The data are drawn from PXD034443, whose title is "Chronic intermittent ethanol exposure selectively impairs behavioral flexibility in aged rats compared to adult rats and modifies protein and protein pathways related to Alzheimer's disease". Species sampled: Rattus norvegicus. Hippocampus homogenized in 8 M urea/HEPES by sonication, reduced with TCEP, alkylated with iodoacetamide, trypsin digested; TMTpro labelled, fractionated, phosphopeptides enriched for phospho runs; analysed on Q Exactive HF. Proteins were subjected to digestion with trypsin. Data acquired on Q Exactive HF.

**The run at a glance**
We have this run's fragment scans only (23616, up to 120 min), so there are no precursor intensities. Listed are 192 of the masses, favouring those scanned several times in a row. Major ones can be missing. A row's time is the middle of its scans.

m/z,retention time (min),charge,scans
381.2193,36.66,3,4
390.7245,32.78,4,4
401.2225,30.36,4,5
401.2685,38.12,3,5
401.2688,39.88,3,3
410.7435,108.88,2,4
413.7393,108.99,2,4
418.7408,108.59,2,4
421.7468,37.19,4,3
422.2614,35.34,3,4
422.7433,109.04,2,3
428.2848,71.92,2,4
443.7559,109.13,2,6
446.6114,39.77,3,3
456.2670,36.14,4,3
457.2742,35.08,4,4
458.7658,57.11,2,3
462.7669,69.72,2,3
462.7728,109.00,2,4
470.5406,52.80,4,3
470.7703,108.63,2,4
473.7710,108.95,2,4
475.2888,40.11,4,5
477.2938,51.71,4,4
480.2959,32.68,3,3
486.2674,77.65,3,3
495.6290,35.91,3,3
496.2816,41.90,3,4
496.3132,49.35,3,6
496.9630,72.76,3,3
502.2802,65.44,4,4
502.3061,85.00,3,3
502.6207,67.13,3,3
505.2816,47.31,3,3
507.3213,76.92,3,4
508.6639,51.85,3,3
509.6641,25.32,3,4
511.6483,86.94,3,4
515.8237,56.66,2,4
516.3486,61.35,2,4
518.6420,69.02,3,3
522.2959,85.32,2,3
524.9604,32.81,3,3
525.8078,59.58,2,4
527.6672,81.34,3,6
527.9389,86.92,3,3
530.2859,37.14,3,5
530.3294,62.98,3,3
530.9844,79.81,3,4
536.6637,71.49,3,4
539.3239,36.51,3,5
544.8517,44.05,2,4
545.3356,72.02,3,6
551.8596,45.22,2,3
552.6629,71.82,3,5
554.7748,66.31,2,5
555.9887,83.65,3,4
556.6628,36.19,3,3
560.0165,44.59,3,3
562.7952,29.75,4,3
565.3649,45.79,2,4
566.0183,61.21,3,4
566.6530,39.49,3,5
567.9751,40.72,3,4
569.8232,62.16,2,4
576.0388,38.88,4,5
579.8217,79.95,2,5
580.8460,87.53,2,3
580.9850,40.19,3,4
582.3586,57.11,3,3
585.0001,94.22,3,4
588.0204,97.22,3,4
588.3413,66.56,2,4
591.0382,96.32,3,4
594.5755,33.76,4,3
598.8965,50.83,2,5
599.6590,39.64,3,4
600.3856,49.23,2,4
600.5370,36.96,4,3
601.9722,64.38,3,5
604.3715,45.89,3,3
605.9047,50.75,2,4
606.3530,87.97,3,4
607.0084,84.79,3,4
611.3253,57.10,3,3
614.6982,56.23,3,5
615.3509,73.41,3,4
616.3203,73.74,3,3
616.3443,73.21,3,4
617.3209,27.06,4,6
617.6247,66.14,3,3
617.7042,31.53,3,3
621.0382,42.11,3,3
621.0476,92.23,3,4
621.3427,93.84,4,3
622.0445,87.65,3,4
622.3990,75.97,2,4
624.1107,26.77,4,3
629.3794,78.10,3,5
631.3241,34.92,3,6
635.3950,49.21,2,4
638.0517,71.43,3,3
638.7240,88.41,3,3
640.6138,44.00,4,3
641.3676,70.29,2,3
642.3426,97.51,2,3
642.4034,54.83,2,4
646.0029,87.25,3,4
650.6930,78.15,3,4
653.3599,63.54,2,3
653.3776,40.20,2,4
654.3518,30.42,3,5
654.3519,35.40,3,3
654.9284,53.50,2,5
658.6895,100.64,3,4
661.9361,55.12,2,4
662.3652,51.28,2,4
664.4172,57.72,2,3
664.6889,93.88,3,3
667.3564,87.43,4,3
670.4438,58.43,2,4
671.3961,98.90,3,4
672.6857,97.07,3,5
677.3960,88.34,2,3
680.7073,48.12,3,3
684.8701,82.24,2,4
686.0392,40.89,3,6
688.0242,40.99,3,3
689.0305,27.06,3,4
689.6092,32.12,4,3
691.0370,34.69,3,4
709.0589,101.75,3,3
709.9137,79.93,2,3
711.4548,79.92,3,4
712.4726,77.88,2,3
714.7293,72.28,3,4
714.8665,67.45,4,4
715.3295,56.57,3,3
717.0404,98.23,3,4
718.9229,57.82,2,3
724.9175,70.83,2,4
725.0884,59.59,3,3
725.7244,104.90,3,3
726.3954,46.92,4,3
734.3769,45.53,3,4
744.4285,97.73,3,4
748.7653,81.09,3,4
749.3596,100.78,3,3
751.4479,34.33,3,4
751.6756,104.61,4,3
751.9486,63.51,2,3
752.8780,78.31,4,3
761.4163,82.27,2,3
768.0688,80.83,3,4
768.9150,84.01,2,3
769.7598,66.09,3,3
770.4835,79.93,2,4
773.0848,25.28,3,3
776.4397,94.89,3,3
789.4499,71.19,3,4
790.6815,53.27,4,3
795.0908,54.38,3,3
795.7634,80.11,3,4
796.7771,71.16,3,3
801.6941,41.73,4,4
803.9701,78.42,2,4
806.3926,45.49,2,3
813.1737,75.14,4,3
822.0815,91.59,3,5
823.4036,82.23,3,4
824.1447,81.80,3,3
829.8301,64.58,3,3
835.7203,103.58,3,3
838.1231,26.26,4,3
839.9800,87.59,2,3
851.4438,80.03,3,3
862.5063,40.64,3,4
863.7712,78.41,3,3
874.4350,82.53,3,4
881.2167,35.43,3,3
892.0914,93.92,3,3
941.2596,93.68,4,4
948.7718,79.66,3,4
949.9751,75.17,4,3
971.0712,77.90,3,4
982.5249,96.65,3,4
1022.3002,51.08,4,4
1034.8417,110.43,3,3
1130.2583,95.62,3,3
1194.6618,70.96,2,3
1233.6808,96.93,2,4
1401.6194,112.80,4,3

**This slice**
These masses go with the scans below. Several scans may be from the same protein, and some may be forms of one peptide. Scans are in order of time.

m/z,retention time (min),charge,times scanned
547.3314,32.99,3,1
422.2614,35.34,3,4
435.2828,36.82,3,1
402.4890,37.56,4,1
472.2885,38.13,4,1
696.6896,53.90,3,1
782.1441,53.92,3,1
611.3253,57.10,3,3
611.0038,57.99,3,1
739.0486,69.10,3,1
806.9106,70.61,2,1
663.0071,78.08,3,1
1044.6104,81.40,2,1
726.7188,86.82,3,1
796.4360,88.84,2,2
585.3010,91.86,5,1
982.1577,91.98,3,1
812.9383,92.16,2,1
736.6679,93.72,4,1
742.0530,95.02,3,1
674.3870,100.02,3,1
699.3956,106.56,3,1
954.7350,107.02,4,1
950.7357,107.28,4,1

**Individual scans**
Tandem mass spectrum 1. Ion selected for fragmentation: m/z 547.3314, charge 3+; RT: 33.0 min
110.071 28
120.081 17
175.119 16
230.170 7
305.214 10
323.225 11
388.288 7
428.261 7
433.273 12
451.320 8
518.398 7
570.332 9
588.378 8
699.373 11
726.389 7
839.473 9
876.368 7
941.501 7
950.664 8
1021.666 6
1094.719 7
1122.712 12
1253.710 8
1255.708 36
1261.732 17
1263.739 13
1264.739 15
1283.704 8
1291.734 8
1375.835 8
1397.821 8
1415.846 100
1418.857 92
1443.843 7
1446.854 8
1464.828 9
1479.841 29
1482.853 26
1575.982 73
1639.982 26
What each peak is: y1 175.119, intact tag 305.214, y7-CH4SO 726.389, y8-CH4SO 839.473, b4 1021.666, a5 1094.719, b5 1122.712, prec 1639.982
Candidate: (tmtpro)-K(tmtpro)IGNTPM(ox)VR (good, 90%)
Source protein: Cystathionine beta-synthase (Cbs, P32232)

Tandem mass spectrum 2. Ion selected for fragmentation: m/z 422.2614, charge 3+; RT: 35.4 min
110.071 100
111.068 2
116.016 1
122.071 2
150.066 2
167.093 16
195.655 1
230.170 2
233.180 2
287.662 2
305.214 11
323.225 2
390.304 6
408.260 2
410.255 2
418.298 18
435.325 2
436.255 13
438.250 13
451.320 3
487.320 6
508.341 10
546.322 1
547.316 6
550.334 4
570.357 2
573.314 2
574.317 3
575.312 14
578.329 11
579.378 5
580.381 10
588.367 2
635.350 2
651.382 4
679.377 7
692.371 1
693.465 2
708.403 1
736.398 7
What each peak is: -
Candidate: no confident match

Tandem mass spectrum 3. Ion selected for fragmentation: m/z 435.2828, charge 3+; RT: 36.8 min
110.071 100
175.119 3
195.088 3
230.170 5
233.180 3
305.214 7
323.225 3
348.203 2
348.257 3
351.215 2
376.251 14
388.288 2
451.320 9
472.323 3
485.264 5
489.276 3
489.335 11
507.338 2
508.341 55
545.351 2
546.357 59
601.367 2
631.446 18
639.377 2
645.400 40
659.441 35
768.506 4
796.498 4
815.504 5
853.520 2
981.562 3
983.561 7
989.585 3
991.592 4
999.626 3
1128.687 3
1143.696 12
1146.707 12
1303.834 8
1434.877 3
What each peak is: immonium H 110.071, int HG 195.088, intact tag 305.214, a1 348.257, b1 376.251, y1 451.320, b2 489.335, y2 508.341, b3 546.357, a4 631.446, y3 645.400, b4 659.441, a5 768.506, b5 796.498, y5 815.504, b6 853.520, prec 1303.834
Candidate: (tmtpro)-ALGLHGK(tmtpro) (firm, 99%)
Source protein: Formin 2 (Fmn2, A0A8I6AUE2)

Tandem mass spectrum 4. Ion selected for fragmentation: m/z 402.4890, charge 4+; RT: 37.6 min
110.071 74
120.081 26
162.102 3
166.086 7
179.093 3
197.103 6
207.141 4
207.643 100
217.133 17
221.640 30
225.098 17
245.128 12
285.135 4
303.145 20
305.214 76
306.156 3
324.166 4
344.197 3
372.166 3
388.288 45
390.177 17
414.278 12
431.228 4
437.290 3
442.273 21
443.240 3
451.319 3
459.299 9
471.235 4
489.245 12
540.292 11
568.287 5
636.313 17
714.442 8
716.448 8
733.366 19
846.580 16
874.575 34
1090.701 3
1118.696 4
What each peak is: immonium H 110.071, immonium F 120.081, y1 166.086, int SH-CO 197.103, b1++ 221.640, int SH 225.098, y4++ 245.128, y2-H2O 285.135, y2 303.145, intact tag 305.214, int VSH-H2O 306.156, int VSH 324.166, int PFV 344.197, y3-H2O 372.166, y3 390.177, a1 414.278, int PFVS 431.228, b1 442.273, y4-H2O 471.235, y4 489.245, int PFVSH 568.287, y5 636.313, y6 733.366, a2 846.580, b2 874.575, a4 1090.701, b4 1118.696
Candidate: (tmtpro)-HK(tmtpro)PFVSHF (firm, 99%)
Source protein: Elongation factor Tu, mitochondrial (Tufm, P85834)

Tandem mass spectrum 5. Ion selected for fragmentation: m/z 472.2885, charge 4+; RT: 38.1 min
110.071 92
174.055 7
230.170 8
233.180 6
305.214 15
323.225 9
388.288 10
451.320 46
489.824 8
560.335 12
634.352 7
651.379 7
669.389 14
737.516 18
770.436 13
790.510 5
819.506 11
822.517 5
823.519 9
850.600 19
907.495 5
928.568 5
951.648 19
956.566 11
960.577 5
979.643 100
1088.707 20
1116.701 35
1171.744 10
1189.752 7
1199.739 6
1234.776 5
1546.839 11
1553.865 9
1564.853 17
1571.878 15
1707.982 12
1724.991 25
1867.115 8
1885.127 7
What each peak is: immonium H 110.071, intact tag 305.214, y1 451.320, y2-H2O 651.379, y2 669.389, b1 737.516, y3 770.436, b2 850.600, y4 907.495, a3 951.648, b3 979.643, a4 1088.707, b4 1116.701, b5-H2O 1199.739
Candidate: (tmtpro)-K(tmtpro)LEHTW(diox)K(tmtpro) (good, 90%)
Source protein: Phosphatidylinositol 4-phosphate 5-kinase type-1 gamma (Pip5k1c, Q5I6B8)

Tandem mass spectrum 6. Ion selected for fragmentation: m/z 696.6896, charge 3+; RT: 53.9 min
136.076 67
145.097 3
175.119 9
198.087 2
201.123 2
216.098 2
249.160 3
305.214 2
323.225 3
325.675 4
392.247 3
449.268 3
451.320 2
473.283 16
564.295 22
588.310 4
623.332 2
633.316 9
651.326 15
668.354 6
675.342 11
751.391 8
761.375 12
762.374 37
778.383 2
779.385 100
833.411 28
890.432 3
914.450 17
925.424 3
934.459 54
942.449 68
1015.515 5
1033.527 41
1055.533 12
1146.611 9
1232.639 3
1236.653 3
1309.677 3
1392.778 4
What each peak is: -
Candidate: unknown

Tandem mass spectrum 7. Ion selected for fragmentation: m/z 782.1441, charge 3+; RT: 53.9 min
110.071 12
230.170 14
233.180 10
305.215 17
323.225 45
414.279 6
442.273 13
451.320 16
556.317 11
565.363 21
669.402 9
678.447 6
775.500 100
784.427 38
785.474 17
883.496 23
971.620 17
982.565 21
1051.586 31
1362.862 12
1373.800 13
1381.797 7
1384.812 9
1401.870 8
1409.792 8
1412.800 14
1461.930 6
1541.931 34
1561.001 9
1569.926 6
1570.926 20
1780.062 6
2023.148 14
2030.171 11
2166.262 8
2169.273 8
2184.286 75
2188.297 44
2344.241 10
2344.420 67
What each peak is: -
Candidate: none found

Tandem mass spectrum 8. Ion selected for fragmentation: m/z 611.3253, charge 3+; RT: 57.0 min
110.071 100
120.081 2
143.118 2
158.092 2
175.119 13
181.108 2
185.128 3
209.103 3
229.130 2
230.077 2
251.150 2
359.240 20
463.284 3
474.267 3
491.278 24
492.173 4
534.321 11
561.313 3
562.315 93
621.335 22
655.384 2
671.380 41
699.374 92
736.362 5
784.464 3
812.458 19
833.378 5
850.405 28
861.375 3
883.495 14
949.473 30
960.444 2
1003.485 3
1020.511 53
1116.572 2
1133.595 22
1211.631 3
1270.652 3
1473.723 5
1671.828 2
What each peak is: immonium H 110.071, immonium F 120.081, y1-NH3 158.092, y1 175.119, int AH-CO 181.108, int LA 185.128, int AH 209.103, y2-NH3 229.130, int ND 230.077, int HL 251.150, y3 359.240, a2 463.284, y4 474.267, b2 491.278, int NDFD 492.173, a3 534.321, b3 562.315, y5 621.335, a4 671.380, b4 699.374, y6 736.362, a5 784.464, b5 812.458, y7-NH3 833.378, y7 850.405, b6 883.495, y8 949.473, y9-NH3 1003.485, y9 1020.511, y10-NH3 1116.572, y10 1133.595, b9 1211.631, y11 1270.652, b11 1473.723
Candidate: (tmtpro)-GEAHLAVNDFDLAR (firm, 99%)
Source protein: Peptidyl-prolyl cis-trans isomerase FKBP4 (Fkbp4, Q9QVC8)

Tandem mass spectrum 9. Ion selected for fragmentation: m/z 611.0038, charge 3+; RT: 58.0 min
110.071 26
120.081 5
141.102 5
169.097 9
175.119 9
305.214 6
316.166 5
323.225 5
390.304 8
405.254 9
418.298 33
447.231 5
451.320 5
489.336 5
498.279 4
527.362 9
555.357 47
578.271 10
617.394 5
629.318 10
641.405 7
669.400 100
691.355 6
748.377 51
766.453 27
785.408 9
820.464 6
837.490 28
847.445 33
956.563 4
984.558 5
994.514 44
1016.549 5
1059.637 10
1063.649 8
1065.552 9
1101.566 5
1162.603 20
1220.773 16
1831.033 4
What each peak is: immonium H 110.071, immonium F 120.081, int PA-CO 141.102, int PA 169.097, y1 175.119, intact tag 305.214, int PAF 316.166, a1 390.304, b1 418.298, y4 447.231, a2 527.362, b2 555.357, y5 578.271, a3 641.405, b3 669.400, y6 691.355, y7 748.377, b4 766.453, b5-NH3 820.464, b5 837.490, y8 847.445, a6 956.563, b6 984.558, y9 994.514, y10 1065.552, y11 1162.603
Candidate: (tmtpro)-IHNPAFVGIMGNTR (firm, 99%)
Source protein: C2 domain-containing protein 5 (C2cd5, A0A0G2K543)

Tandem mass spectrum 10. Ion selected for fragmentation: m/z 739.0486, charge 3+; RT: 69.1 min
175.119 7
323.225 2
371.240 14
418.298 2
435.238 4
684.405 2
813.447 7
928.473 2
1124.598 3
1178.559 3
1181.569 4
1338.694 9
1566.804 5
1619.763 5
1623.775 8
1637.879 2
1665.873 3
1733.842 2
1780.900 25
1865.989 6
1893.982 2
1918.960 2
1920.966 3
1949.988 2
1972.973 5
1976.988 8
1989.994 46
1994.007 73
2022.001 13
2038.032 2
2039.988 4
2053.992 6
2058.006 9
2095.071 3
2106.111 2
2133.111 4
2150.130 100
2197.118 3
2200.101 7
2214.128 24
What each peak is: y1 175.119, y3-CH4SO 371.240, b1 418.298, y3 435.238, y6-CH4SO 684.405, y7-CH4SO 813.447, b9 1338.694, b11 1566.804, a12 1637.879, b12 1665.873, y15-CH4SO 1733.842, b13 1780.900, a14 1865.989, b14 1893.982
Candidate: (tmtpro)-LQQTQAQVDEVVDIM(ox)R plus a sodium ion in place of a proton (+21.982 Da), site not determined (tentative, 40%)
Source protein: Vesicle-associated membrane protein 2 (Vamp2, P63045), if the peptide is right

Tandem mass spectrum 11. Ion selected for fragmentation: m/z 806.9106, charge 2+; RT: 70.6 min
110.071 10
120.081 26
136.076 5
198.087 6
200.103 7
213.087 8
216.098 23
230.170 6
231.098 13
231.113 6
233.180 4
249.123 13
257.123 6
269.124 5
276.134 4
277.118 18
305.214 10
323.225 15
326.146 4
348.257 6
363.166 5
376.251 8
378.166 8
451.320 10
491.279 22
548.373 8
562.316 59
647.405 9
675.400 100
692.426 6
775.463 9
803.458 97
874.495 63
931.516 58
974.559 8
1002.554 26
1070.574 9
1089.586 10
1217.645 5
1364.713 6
What each peak is: immonium F 120.081, int SQ-H2O 198.087, int QA 200.103, int SQ 216.098, y2-H2O 231.098, int FE-CO 249.123, int QAG 257.123, int QF 276.134, int FE 277.118, intact tag 305.214, a1 348.257, int SQF 363.166, b1 376.251, y3-H2O 378.166, b2 491.279, b3 562.316, a4 647.405, b4 675.400, a5 775.463, b5 803.458, b6 874.495, b7 931.516, a8 974.559, b8 1002.554, b9 1089.586, b10 1217.645, b11 1364.713
Candidate: (tmtpro)-ADALQAGASQFET (firm, 99%)
Source protein: Vesicle-associated membrane protein 2 (Vamp2, P63045) (or a close relative)

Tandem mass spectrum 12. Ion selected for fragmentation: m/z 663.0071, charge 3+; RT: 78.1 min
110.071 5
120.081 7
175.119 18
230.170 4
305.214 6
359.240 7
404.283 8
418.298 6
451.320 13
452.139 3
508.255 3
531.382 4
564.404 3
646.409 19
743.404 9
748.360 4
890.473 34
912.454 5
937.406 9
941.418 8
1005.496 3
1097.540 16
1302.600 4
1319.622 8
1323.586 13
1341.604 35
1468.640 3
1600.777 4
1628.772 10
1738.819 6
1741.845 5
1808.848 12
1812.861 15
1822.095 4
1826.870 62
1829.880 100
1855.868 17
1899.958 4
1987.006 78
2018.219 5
What each peak is: immonium F 120.081, y1 175.119, intact tag 305.214, y3 359.240, b1 418.298, int DQGE(na) 452.139, b2 531.382, b3 646.409, y7 743.404, y8 890.473, y9 1005.496, b7 1097.540, y12-H2O 1323.586, y12 1341.604, a12 1600.777, b12 1628.772, b13 1741.845, prec 1987.006
Candidate: (tmtpro)-ILDQGEDFPASELAR with a sodium ion in place of a proton (+21.982 Da) (unlocalised) (good, 90%)
Source protein: Endoplasmic reticulum resident protein 29 (Erp29, P52555)

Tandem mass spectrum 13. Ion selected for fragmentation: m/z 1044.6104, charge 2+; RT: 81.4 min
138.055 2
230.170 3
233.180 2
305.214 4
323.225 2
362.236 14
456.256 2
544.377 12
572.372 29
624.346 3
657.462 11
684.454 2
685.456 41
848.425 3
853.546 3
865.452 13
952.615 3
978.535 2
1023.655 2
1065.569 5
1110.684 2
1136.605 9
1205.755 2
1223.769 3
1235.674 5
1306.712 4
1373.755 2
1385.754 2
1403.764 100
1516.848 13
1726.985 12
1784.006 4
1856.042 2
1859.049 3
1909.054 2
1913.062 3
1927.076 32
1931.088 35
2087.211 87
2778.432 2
What each peak is: intact tag 305.214, b1 362.236, y4 456.256, a3 544.377, b3 572.372, y6 624.346, a4 657.462, b4 685.456, y9-NH3 848.425, b6 853.546, y9 865.452, b7 952.615, y10 978.535, b8 1023.655, y11 1065.569, b9 1110.684, y12 1136.605, b10-H2O 1205.755, b10 1223.769, y13 1235.674, y14 1306.712, y15-H2O 1385.754, y15 1403.764, y16 1516.848, y18 1726.985
Candidate: (tmtpro)-GPIIPAVASLPGSPAPSPR (firm, 99%)
Source protein: Formin 2 (Fmn2, A0A8I6AUE2)

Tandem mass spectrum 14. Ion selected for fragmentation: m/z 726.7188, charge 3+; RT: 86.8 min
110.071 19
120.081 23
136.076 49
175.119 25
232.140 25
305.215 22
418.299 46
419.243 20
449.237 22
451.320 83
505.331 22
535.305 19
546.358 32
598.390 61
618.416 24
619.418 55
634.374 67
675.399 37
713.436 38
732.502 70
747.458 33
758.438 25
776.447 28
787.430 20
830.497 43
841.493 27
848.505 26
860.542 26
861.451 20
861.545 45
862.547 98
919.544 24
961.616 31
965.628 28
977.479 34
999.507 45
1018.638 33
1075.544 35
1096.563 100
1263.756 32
What each peak is: y1 175.119, intact tag 305.215, b1 418.299, y3 419.243, b2 546.358, b3 675.399, b4-H2O 758.438, b4 776.447, y7 861.451, y9 1075.544
Candidate: (tmtpro)-LQQ(deam)TQAQVDEVVDIMR (good, 95%)
Source protein: Vesicle-associated membrane protein 2 (Vamp2, P63045)

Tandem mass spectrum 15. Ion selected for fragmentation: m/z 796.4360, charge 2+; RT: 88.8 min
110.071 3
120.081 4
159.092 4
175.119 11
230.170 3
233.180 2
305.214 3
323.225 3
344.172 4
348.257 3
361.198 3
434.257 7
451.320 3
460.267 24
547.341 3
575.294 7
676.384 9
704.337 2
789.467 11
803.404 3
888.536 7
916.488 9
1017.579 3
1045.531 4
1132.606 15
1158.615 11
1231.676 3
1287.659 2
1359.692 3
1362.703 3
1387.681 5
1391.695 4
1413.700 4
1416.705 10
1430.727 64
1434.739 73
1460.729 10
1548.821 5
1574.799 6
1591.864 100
What each peak is: immonium W 159.092, y1 175.119, intact tag 305.214, y2-NH3 344.172, y2 361.198, b1 434.257, y3 460.267, b2 547.341, y4 575.294, b3 676.384, y5 704.337, b4 789.467, y6 803.404, b5 888.536, y7 916.488, b6 1017.579, y8 1045.531, b7 1132.606, y9 1158.615, b8 1231.676, prec 1591.864
Candidate: (tmtpro)-ELELVEDVWR (firm, 99%)
Source protein: RILP-like protein 1 (Rilpl1, D3ZUQ0)

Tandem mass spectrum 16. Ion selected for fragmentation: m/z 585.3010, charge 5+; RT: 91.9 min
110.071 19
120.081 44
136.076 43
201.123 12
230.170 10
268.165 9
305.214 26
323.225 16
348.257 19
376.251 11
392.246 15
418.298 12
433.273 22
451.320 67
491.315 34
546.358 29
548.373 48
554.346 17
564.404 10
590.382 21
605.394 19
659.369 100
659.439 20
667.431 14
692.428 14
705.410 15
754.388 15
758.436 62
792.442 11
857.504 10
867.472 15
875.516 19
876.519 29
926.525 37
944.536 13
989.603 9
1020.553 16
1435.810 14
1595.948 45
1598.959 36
What each peak is: immonium Y 136.076, intact tag 305.214, b1 392.246, y1 451.320, b2 491.315, y2 548.373, b3 590.382, y3 605.394, y4 692.428, b4 705.410, b5 792.442, b7 1020.553
Candidate: (tmtpro)-SVVDSLDIESMTIEDEYSGPK(tmtpro) (firm, 99%)
Source protein: Serine/threonine-protein phosphatase 5 (Ppp5c, P53042)

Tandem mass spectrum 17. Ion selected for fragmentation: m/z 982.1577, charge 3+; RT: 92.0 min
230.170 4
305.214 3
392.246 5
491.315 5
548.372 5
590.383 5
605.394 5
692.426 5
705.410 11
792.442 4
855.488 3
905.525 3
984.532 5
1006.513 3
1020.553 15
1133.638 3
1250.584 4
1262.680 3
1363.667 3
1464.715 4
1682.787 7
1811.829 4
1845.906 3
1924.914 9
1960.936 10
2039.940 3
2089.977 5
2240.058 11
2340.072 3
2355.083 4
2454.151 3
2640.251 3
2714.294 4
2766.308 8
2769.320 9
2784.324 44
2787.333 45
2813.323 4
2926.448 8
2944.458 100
Against scan 16, the neutral mass is about 21.98 Da heavier. The peaks in common include that scan's b2, b3, b4, b5, b7, y2, y3 and y4.
What each peak is: intact tag 305.214, b1 392.246, b2 491.315, y2 548.372, b3 590.383, y3 605.394, y4 692.426, b4 705.410, b5 792.442, y5 855.488, b6 905.525, y6 984.532, b7 1020.553, b8 1133.638, y8 1250.584, b9 1262.680, y9 1363.667, y10 1464.715, y12 1682.787, y13 1811.829, b14 1845.906, y14 1924.914, b15 1960.936, y15 2039.940, b16 2089.977, y17 2240.058, b18 2340.072, y18 2355.083, y19 2454.151, prec 2944.458
Candidate: (tmtpro)-SVVDSLDIESMTIEDEYSGPK(tmtpro) with a sodium ion in place of a proton (+21.982 Da); the site is not settled (good, 90%)
Source protein: Serine/threonine-protein phosphatase 5 (Ppp5c, P53042)

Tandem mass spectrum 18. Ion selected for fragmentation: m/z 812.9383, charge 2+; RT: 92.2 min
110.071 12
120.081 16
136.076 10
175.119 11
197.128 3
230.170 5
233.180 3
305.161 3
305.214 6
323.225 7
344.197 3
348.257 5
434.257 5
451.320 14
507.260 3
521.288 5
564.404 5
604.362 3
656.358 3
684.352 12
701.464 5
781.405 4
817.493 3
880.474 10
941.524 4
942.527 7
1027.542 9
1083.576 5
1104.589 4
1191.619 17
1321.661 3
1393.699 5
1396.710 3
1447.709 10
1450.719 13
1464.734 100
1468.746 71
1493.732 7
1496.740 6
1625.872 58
What each peak is: immonium F 120.081, immonium Y 136.076, y1 175.119, y2-NH3 305.161, intact tag 305.214, int PVF 344.197, b1 434.257, int YPVF 507.260, b2 521.288, a3 656.358, b3 684.352, b4 781.405, b5 880.474, y7 941.524, b6 1027.542, y8 1104.589, y9 1191.619
Candidate: (tmtpro)-ESYPVFYLFR (firm, 99%)
Source protein: Endoplasmic reticulum resident protein 29 (Erp29, P52555)

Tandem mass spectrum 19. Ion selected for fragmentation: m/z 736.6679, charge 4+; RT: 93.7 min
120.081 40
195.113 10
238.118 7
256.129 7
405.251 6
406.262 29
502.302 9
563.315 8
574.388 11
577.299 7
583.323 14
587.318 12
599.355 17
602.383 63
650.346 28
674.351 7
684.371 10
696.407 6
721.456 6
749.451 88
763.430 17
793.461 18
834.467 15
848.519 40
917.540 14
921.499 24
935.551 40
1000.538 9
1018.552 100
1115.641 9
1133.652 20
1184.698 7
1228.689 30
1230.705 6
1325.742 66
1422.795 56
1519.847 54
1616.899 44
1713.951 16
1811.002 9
What each peak is: immonium F 120.081, int PP 195.113, int PSA-H2O 238.118, int PSA 256.129, int PPPL 405.251, b1 406.262, int PPPPL 502.302, y5 563.315, a3 574.388, int PPPPPP 583.323, int PTPPPP 587.318, int PPPPPL 599.355, b3 602.383, y6 650.346, a4 721.456, b4 749.451, y7 763.430, y8 834.467, b5 848.519, b6-H2O 917.540, y9 921.499, b6 935.551, y10-H2O 1000.538, y10 1018.552, b8-H2O 1115.641, b8 1133.652, y12 1228.689, b9 1230.705, y13 1325.742, y14 1422.795, y15 1519.847, y16 1616.899, y17 1713.951, y18 1811.002
Candidate: (tmtpro)-TPVFVSPTPPPPPPPLPSALSTSSLR (firm, 99%)
Source protein: Actin-binding protein WASF1 (Wasf1, Q5BJU7)

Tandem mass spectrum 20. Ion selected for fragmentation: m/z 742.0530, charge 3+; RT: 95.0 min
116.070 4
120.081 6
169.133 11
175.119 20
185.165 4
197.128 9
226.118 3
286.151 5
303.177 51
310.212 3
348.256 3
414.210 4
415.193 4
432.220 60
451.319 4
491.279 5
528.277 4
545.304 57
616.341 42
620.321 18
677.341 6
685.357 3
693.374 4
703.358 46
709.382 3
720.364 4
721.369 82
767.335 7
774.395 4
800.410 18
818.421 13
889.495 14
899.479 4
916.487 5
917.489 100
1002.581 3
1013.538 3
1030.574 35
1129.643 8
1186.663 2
What each peak is: int PV-CO 169.133, y1 175.119, int PV 197.128, y2-NH3 286.151, y2 303.177, int PVI 310.212, y3-H2O 414.210, y3-NH3 415.193, y3 432.220, b2 491.279, y4-NH3 528.277, y4 545.304, y5 616.341, b3 620.321, a4 693.374, b4-H2O 703.358, b4 721.369, y6 767.335, b5-H2O 800.410, b5 818.421, a6 889.495, b6-H2O 899.479, b6 917.489, a7 1002.581, b7 1030.574, b8 1129.643, b9 1186.663
Candidate: (tmtpro)-GEETPVIVGSALC(triox)ALEQR (good, 90%)
Source protein: Elongation factor Tu, mitochondrial (Tufm, P85834)

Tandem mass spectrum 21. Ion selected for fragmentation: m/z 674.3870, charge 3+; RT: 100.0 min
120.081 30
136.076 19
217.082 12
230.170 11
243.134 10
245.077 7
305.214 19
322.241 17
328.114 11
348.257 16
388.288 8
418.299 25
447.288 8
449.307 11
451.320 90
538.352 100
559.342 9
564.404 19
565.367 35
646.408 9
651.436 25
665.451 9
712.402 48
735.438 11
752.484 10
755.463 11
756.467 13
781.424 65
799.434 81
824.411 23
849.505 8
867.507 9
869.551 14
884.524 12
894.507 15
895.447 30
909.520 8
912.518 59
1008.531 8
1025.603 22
What each peak is: immonium F 120.081, int DT 217.082, int LE 243.134, int ED 245.077, intact tag 305.214, b1 418.299, y1 451.320, y2 538.352, b2 565.367, y3 651.436, b3 712.402, b4-CH4SO 735.438, y4 752.484, b4-H2O 781.424, b4 799.434, y5-H2O 849.505, y5 867.507, a5 884.524, b5-H2O 894.507, b5 912.518, b6 1025.603
Candidate: (tmtpro)-LFM(ox)SLLEDTLSK(tmtpro) (firm, 99%)
Source protein: Ubiquitin carboxyl-terminal hydrolase 48 (Usp48, Q76LT8)

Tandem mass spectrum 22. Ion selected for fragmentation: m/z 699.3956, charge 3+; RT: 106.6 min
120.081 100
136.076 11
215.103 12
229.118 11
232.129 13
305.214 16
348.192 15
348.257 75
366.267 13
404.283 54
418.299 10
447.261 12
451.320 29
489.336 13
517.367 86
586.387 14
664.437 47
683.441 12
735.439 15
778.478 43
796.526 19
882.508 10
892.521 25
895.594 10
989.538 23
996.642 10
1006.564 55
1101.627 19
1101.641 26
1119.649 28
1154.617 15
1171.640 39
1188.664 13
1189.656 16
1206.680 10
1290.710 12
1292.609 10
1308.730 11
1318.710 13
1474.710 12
What each peak is: immonium F 120.081, y2-NH3 215.103, int VE 229.118, y2 232.129, intact tag 305.214, int LSF 348.192, b1 404.283, int SFIV 447.261, b2 517.367, b3 664.437, b4 778.478, b5 892.521, b6-NH3 989.538, b6 1006.564, b7-H2O 1101.641, b7 1119.649, b8-H2O 1188.664, b8-NH3 1189.656, b8 1206.680, y12 1318.710
Candidate: (tmtpro)-VLFNNNLSFIVVEANV (firm, 99%)
Source protein: Histamine N-methyltransferase (Hnmt, Q01984)

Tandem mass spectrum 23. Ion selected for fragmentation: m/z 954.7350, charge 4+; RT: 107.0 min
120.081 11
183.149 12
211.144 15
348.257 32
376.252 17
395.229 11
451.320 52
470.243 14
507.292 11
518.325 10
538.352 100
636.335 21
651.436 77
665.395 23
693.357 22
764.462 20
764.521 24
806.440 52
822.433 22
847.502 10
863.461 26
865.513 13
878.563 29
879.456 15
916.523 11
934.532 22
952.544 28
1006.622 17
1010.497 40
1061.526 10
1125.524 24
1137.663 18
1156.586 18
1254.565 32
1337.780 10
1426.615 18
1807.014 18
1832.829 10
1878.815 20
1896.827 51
What each peak is: int LP-CO 183.149, int LP 211.144, a1 348.257, b1 376.252, y1 451.320, int PIMQ 470.243, b2 507.292, y2 538.352, b3 636.335, y3 651.436, b4 693.357, y4 764.521, b5 806.440, b6 863.461, y5 878.563, y6 1006.622, b7 1010.497, b8-CH4SO 1061.526, b8 1125.524, y7 1137.663, b9 1254.565, y9 1337.780, b11 1426.615, y13 1807.014, b16-CH4SO 1832.829, b16-H2O 1878.815, b16 1896.827
Candidate: (tmtpro)-AMEGLGM(ox)DEGDGEGNILPIMQSLMQNLLSK(tmtpro) (firm, 99%)
Source protein: Peroxisomal biogenesis factor 19 (rCG_20208, A6JG24)

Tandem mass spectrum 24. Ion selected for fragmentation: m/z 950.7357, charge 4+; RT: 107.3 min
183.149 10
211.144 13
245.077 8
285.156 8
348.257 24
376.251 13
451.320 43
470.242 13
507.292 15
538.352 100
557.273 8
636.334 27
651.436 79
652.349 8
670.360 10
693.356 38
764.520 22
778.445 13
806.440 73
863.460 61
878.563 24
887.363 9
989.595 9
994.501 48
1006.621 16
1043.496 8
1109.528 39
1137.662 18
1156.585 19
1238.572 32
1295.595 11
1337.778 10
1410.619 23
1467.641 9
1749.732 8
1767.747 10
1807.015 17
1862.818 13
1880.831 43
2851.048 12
Compared with scan 23, this peptide measures about 16.00 Da lighter. Shared peaks include that scan's y2, y3, y4, y5, y6, y7, y9 and y13. Moved by the same mass: scan 23's b7 to 994.501, b8 to 1109.528, b9 to 1238.572, b11 to 1410.619, b16 to 1880.831.
What each peak is: int LP-CO 183.149, int LP 211.144, int DE 245.077, int GNI 285.156, a1 348.257, b1 376.251, y1 451.320, int PIMQ 470.242, b2 507.292, y2 538.352, int PIMQS 557.273, b3 636.334, y3 651.436, int PIMQSL 670.360, b4 693.356, y4 764.520, a5 778.445, b5 806.440, b6 863.460, y5 878.563, y6-NH3 989.595, b7 994.501, y6 1006.621, b8 1109.528, y7 1137.662, b9 1238.572, b10 1295.595, y9 1337.778, b11 1410.619, b12 1467.641, b15-H2O 1749.732, b15 1767.747, y13 1807.015, b16-H2O 1862.818, b16 1880.831
Candidate: (tmtpro)-AMEGLGMDEGDGEGNILPIMQSLMQNLLSK(tmtpro) (firm, 99%)
Source protein: Peroxisomal biogenesis factor 19 (rCG_20208, A6JG24)

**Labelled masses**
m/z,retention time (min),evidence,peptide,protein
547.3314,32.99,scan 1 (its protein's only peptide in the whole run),(tmtpro)-K(tmtpro)IGNTPM(ox)VR,Cbs (rests on one peptide)
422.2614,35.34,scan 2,no label,-
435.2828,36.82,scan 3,(tmtpro)-ALGLHGK(tmtpro),Fmn2
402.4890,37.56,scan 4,(tmtpro)-HK(tmtpro)PFVSHF,Tufm
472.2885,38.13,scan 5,(tmtpro)-K(tmtpro)LEHTW(diox)K(tmtpro),Pip5k1c
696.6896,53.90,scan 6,no label,-
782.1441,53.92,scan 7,no label,-
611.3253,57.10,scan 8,(tmtpro)-GEAHLAVNDFDLAR,Fkbp4
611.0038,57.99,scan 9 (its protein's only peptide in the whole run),(tmtpro)-IHNPAFVGIMGNTR,C2cd5 (rests on one peptide)
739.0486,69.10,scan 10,"(tmtpro)-LQQTQAQVDEVVDIM(ox)R and a sodium ion in place of a proton (+21.982 Da), position not fixed by the fragments (only a guess)","Vamp2, if the peptide is right"
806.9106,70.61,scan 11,(tmtpro)-ADALQAGASQFET,Vamp2 (or a close relative)
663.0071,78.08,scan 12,(tmtpro)-ILDQGEDFPASELAR with a sodium ion in place of a proton (+21.982 Da) (unlocalised),Erp29
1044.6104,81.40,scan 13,(tmtpro)-GPIIPAVASLPGSPAPSPR,Fmn2
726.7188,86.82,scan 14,(tmtpro)-LQQ(deam)TQAQVDEVVDIMR,Vamp2
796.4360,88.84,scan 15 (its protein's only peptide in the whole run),(tmtpro)-ELELVEDVWR,Rilpl1 (rests on one peptide)
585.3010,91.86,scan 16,(tmtpro)-SVVDSLDIESMTIEDEYSGPK(tmtpro),Ppp5c
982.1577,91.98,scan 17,(tmtpro)-SVVDSLDIESMTIEDEYSGPK(tmtpro) with a sodium ion in place of a proton (+21.982 Da); the site is not settled,Ppp5c
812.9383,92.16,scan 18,(tmtpro)-ESYPVFYLFR,Erp29
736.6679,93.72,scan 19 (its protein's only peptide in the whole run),(tmtpro)-TPVFVSPTPPPPPPPLPSALSTSSLR,Wasf1 (rests on one peptide)
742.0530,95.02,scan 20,(tmtpro)-GEETPVIVGSALC(triox)ALEQR,Tufm
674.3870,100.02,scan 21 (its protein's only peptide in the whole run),(tmtpro)-LFM(ox)SLLEDTLSK(tmtpro),Usp48 (rests on one peptide)
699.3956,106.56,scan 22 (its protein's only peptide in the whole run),(tmtpro)-VLFNNNLSFIVVEANV,Hnmt (rests on one peptide)
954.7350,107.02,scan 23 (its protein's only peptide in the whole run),(tmtpro)-AMEGLGM(ox)DEGDGEGNILPIMQSLMQNLLSK(tmtpro),Peroxisomal biogenesis factor 19 (A6JG24) (rests on one peptide)
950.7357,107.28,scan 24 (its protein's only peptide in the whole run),(tmtpro)-AMEGLGMDEGDGEGNILPIMQSLMQNLLSK(tmtpro),Peroxisomal biogenesis factor 19 (A6JG24) (rests on one peptide)

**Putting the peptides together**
- Scans 3 and 13: 2 peptides of Formin 2 (Fmn2, A0A8I6AUE2). These scans cover residues 372-390 and 709-715 of its 1592 residues.
- Scans 4 and 20: 2 peptides of Elongation factor Tu, mitochondrial (Tufm, P85834). These scans cover residues 210-227 and 367-374 of its 452 residues.
- Scans 11 and 14: 2 peptides of Vesicle-associated membrane protein 2 (Vamp2, P63045). These scans cover residues 32-47 and 67-79 of its 116 residues. 1 of the peptides could also come from a close relative. Scan 10 may belong here too.
- Scans 12 and 18: 2 peptides of Endoplasmic reticulum resident protein 29 (Erp29, P52555). These scans cover residues 113-122 and 209-223 of its 260 residues.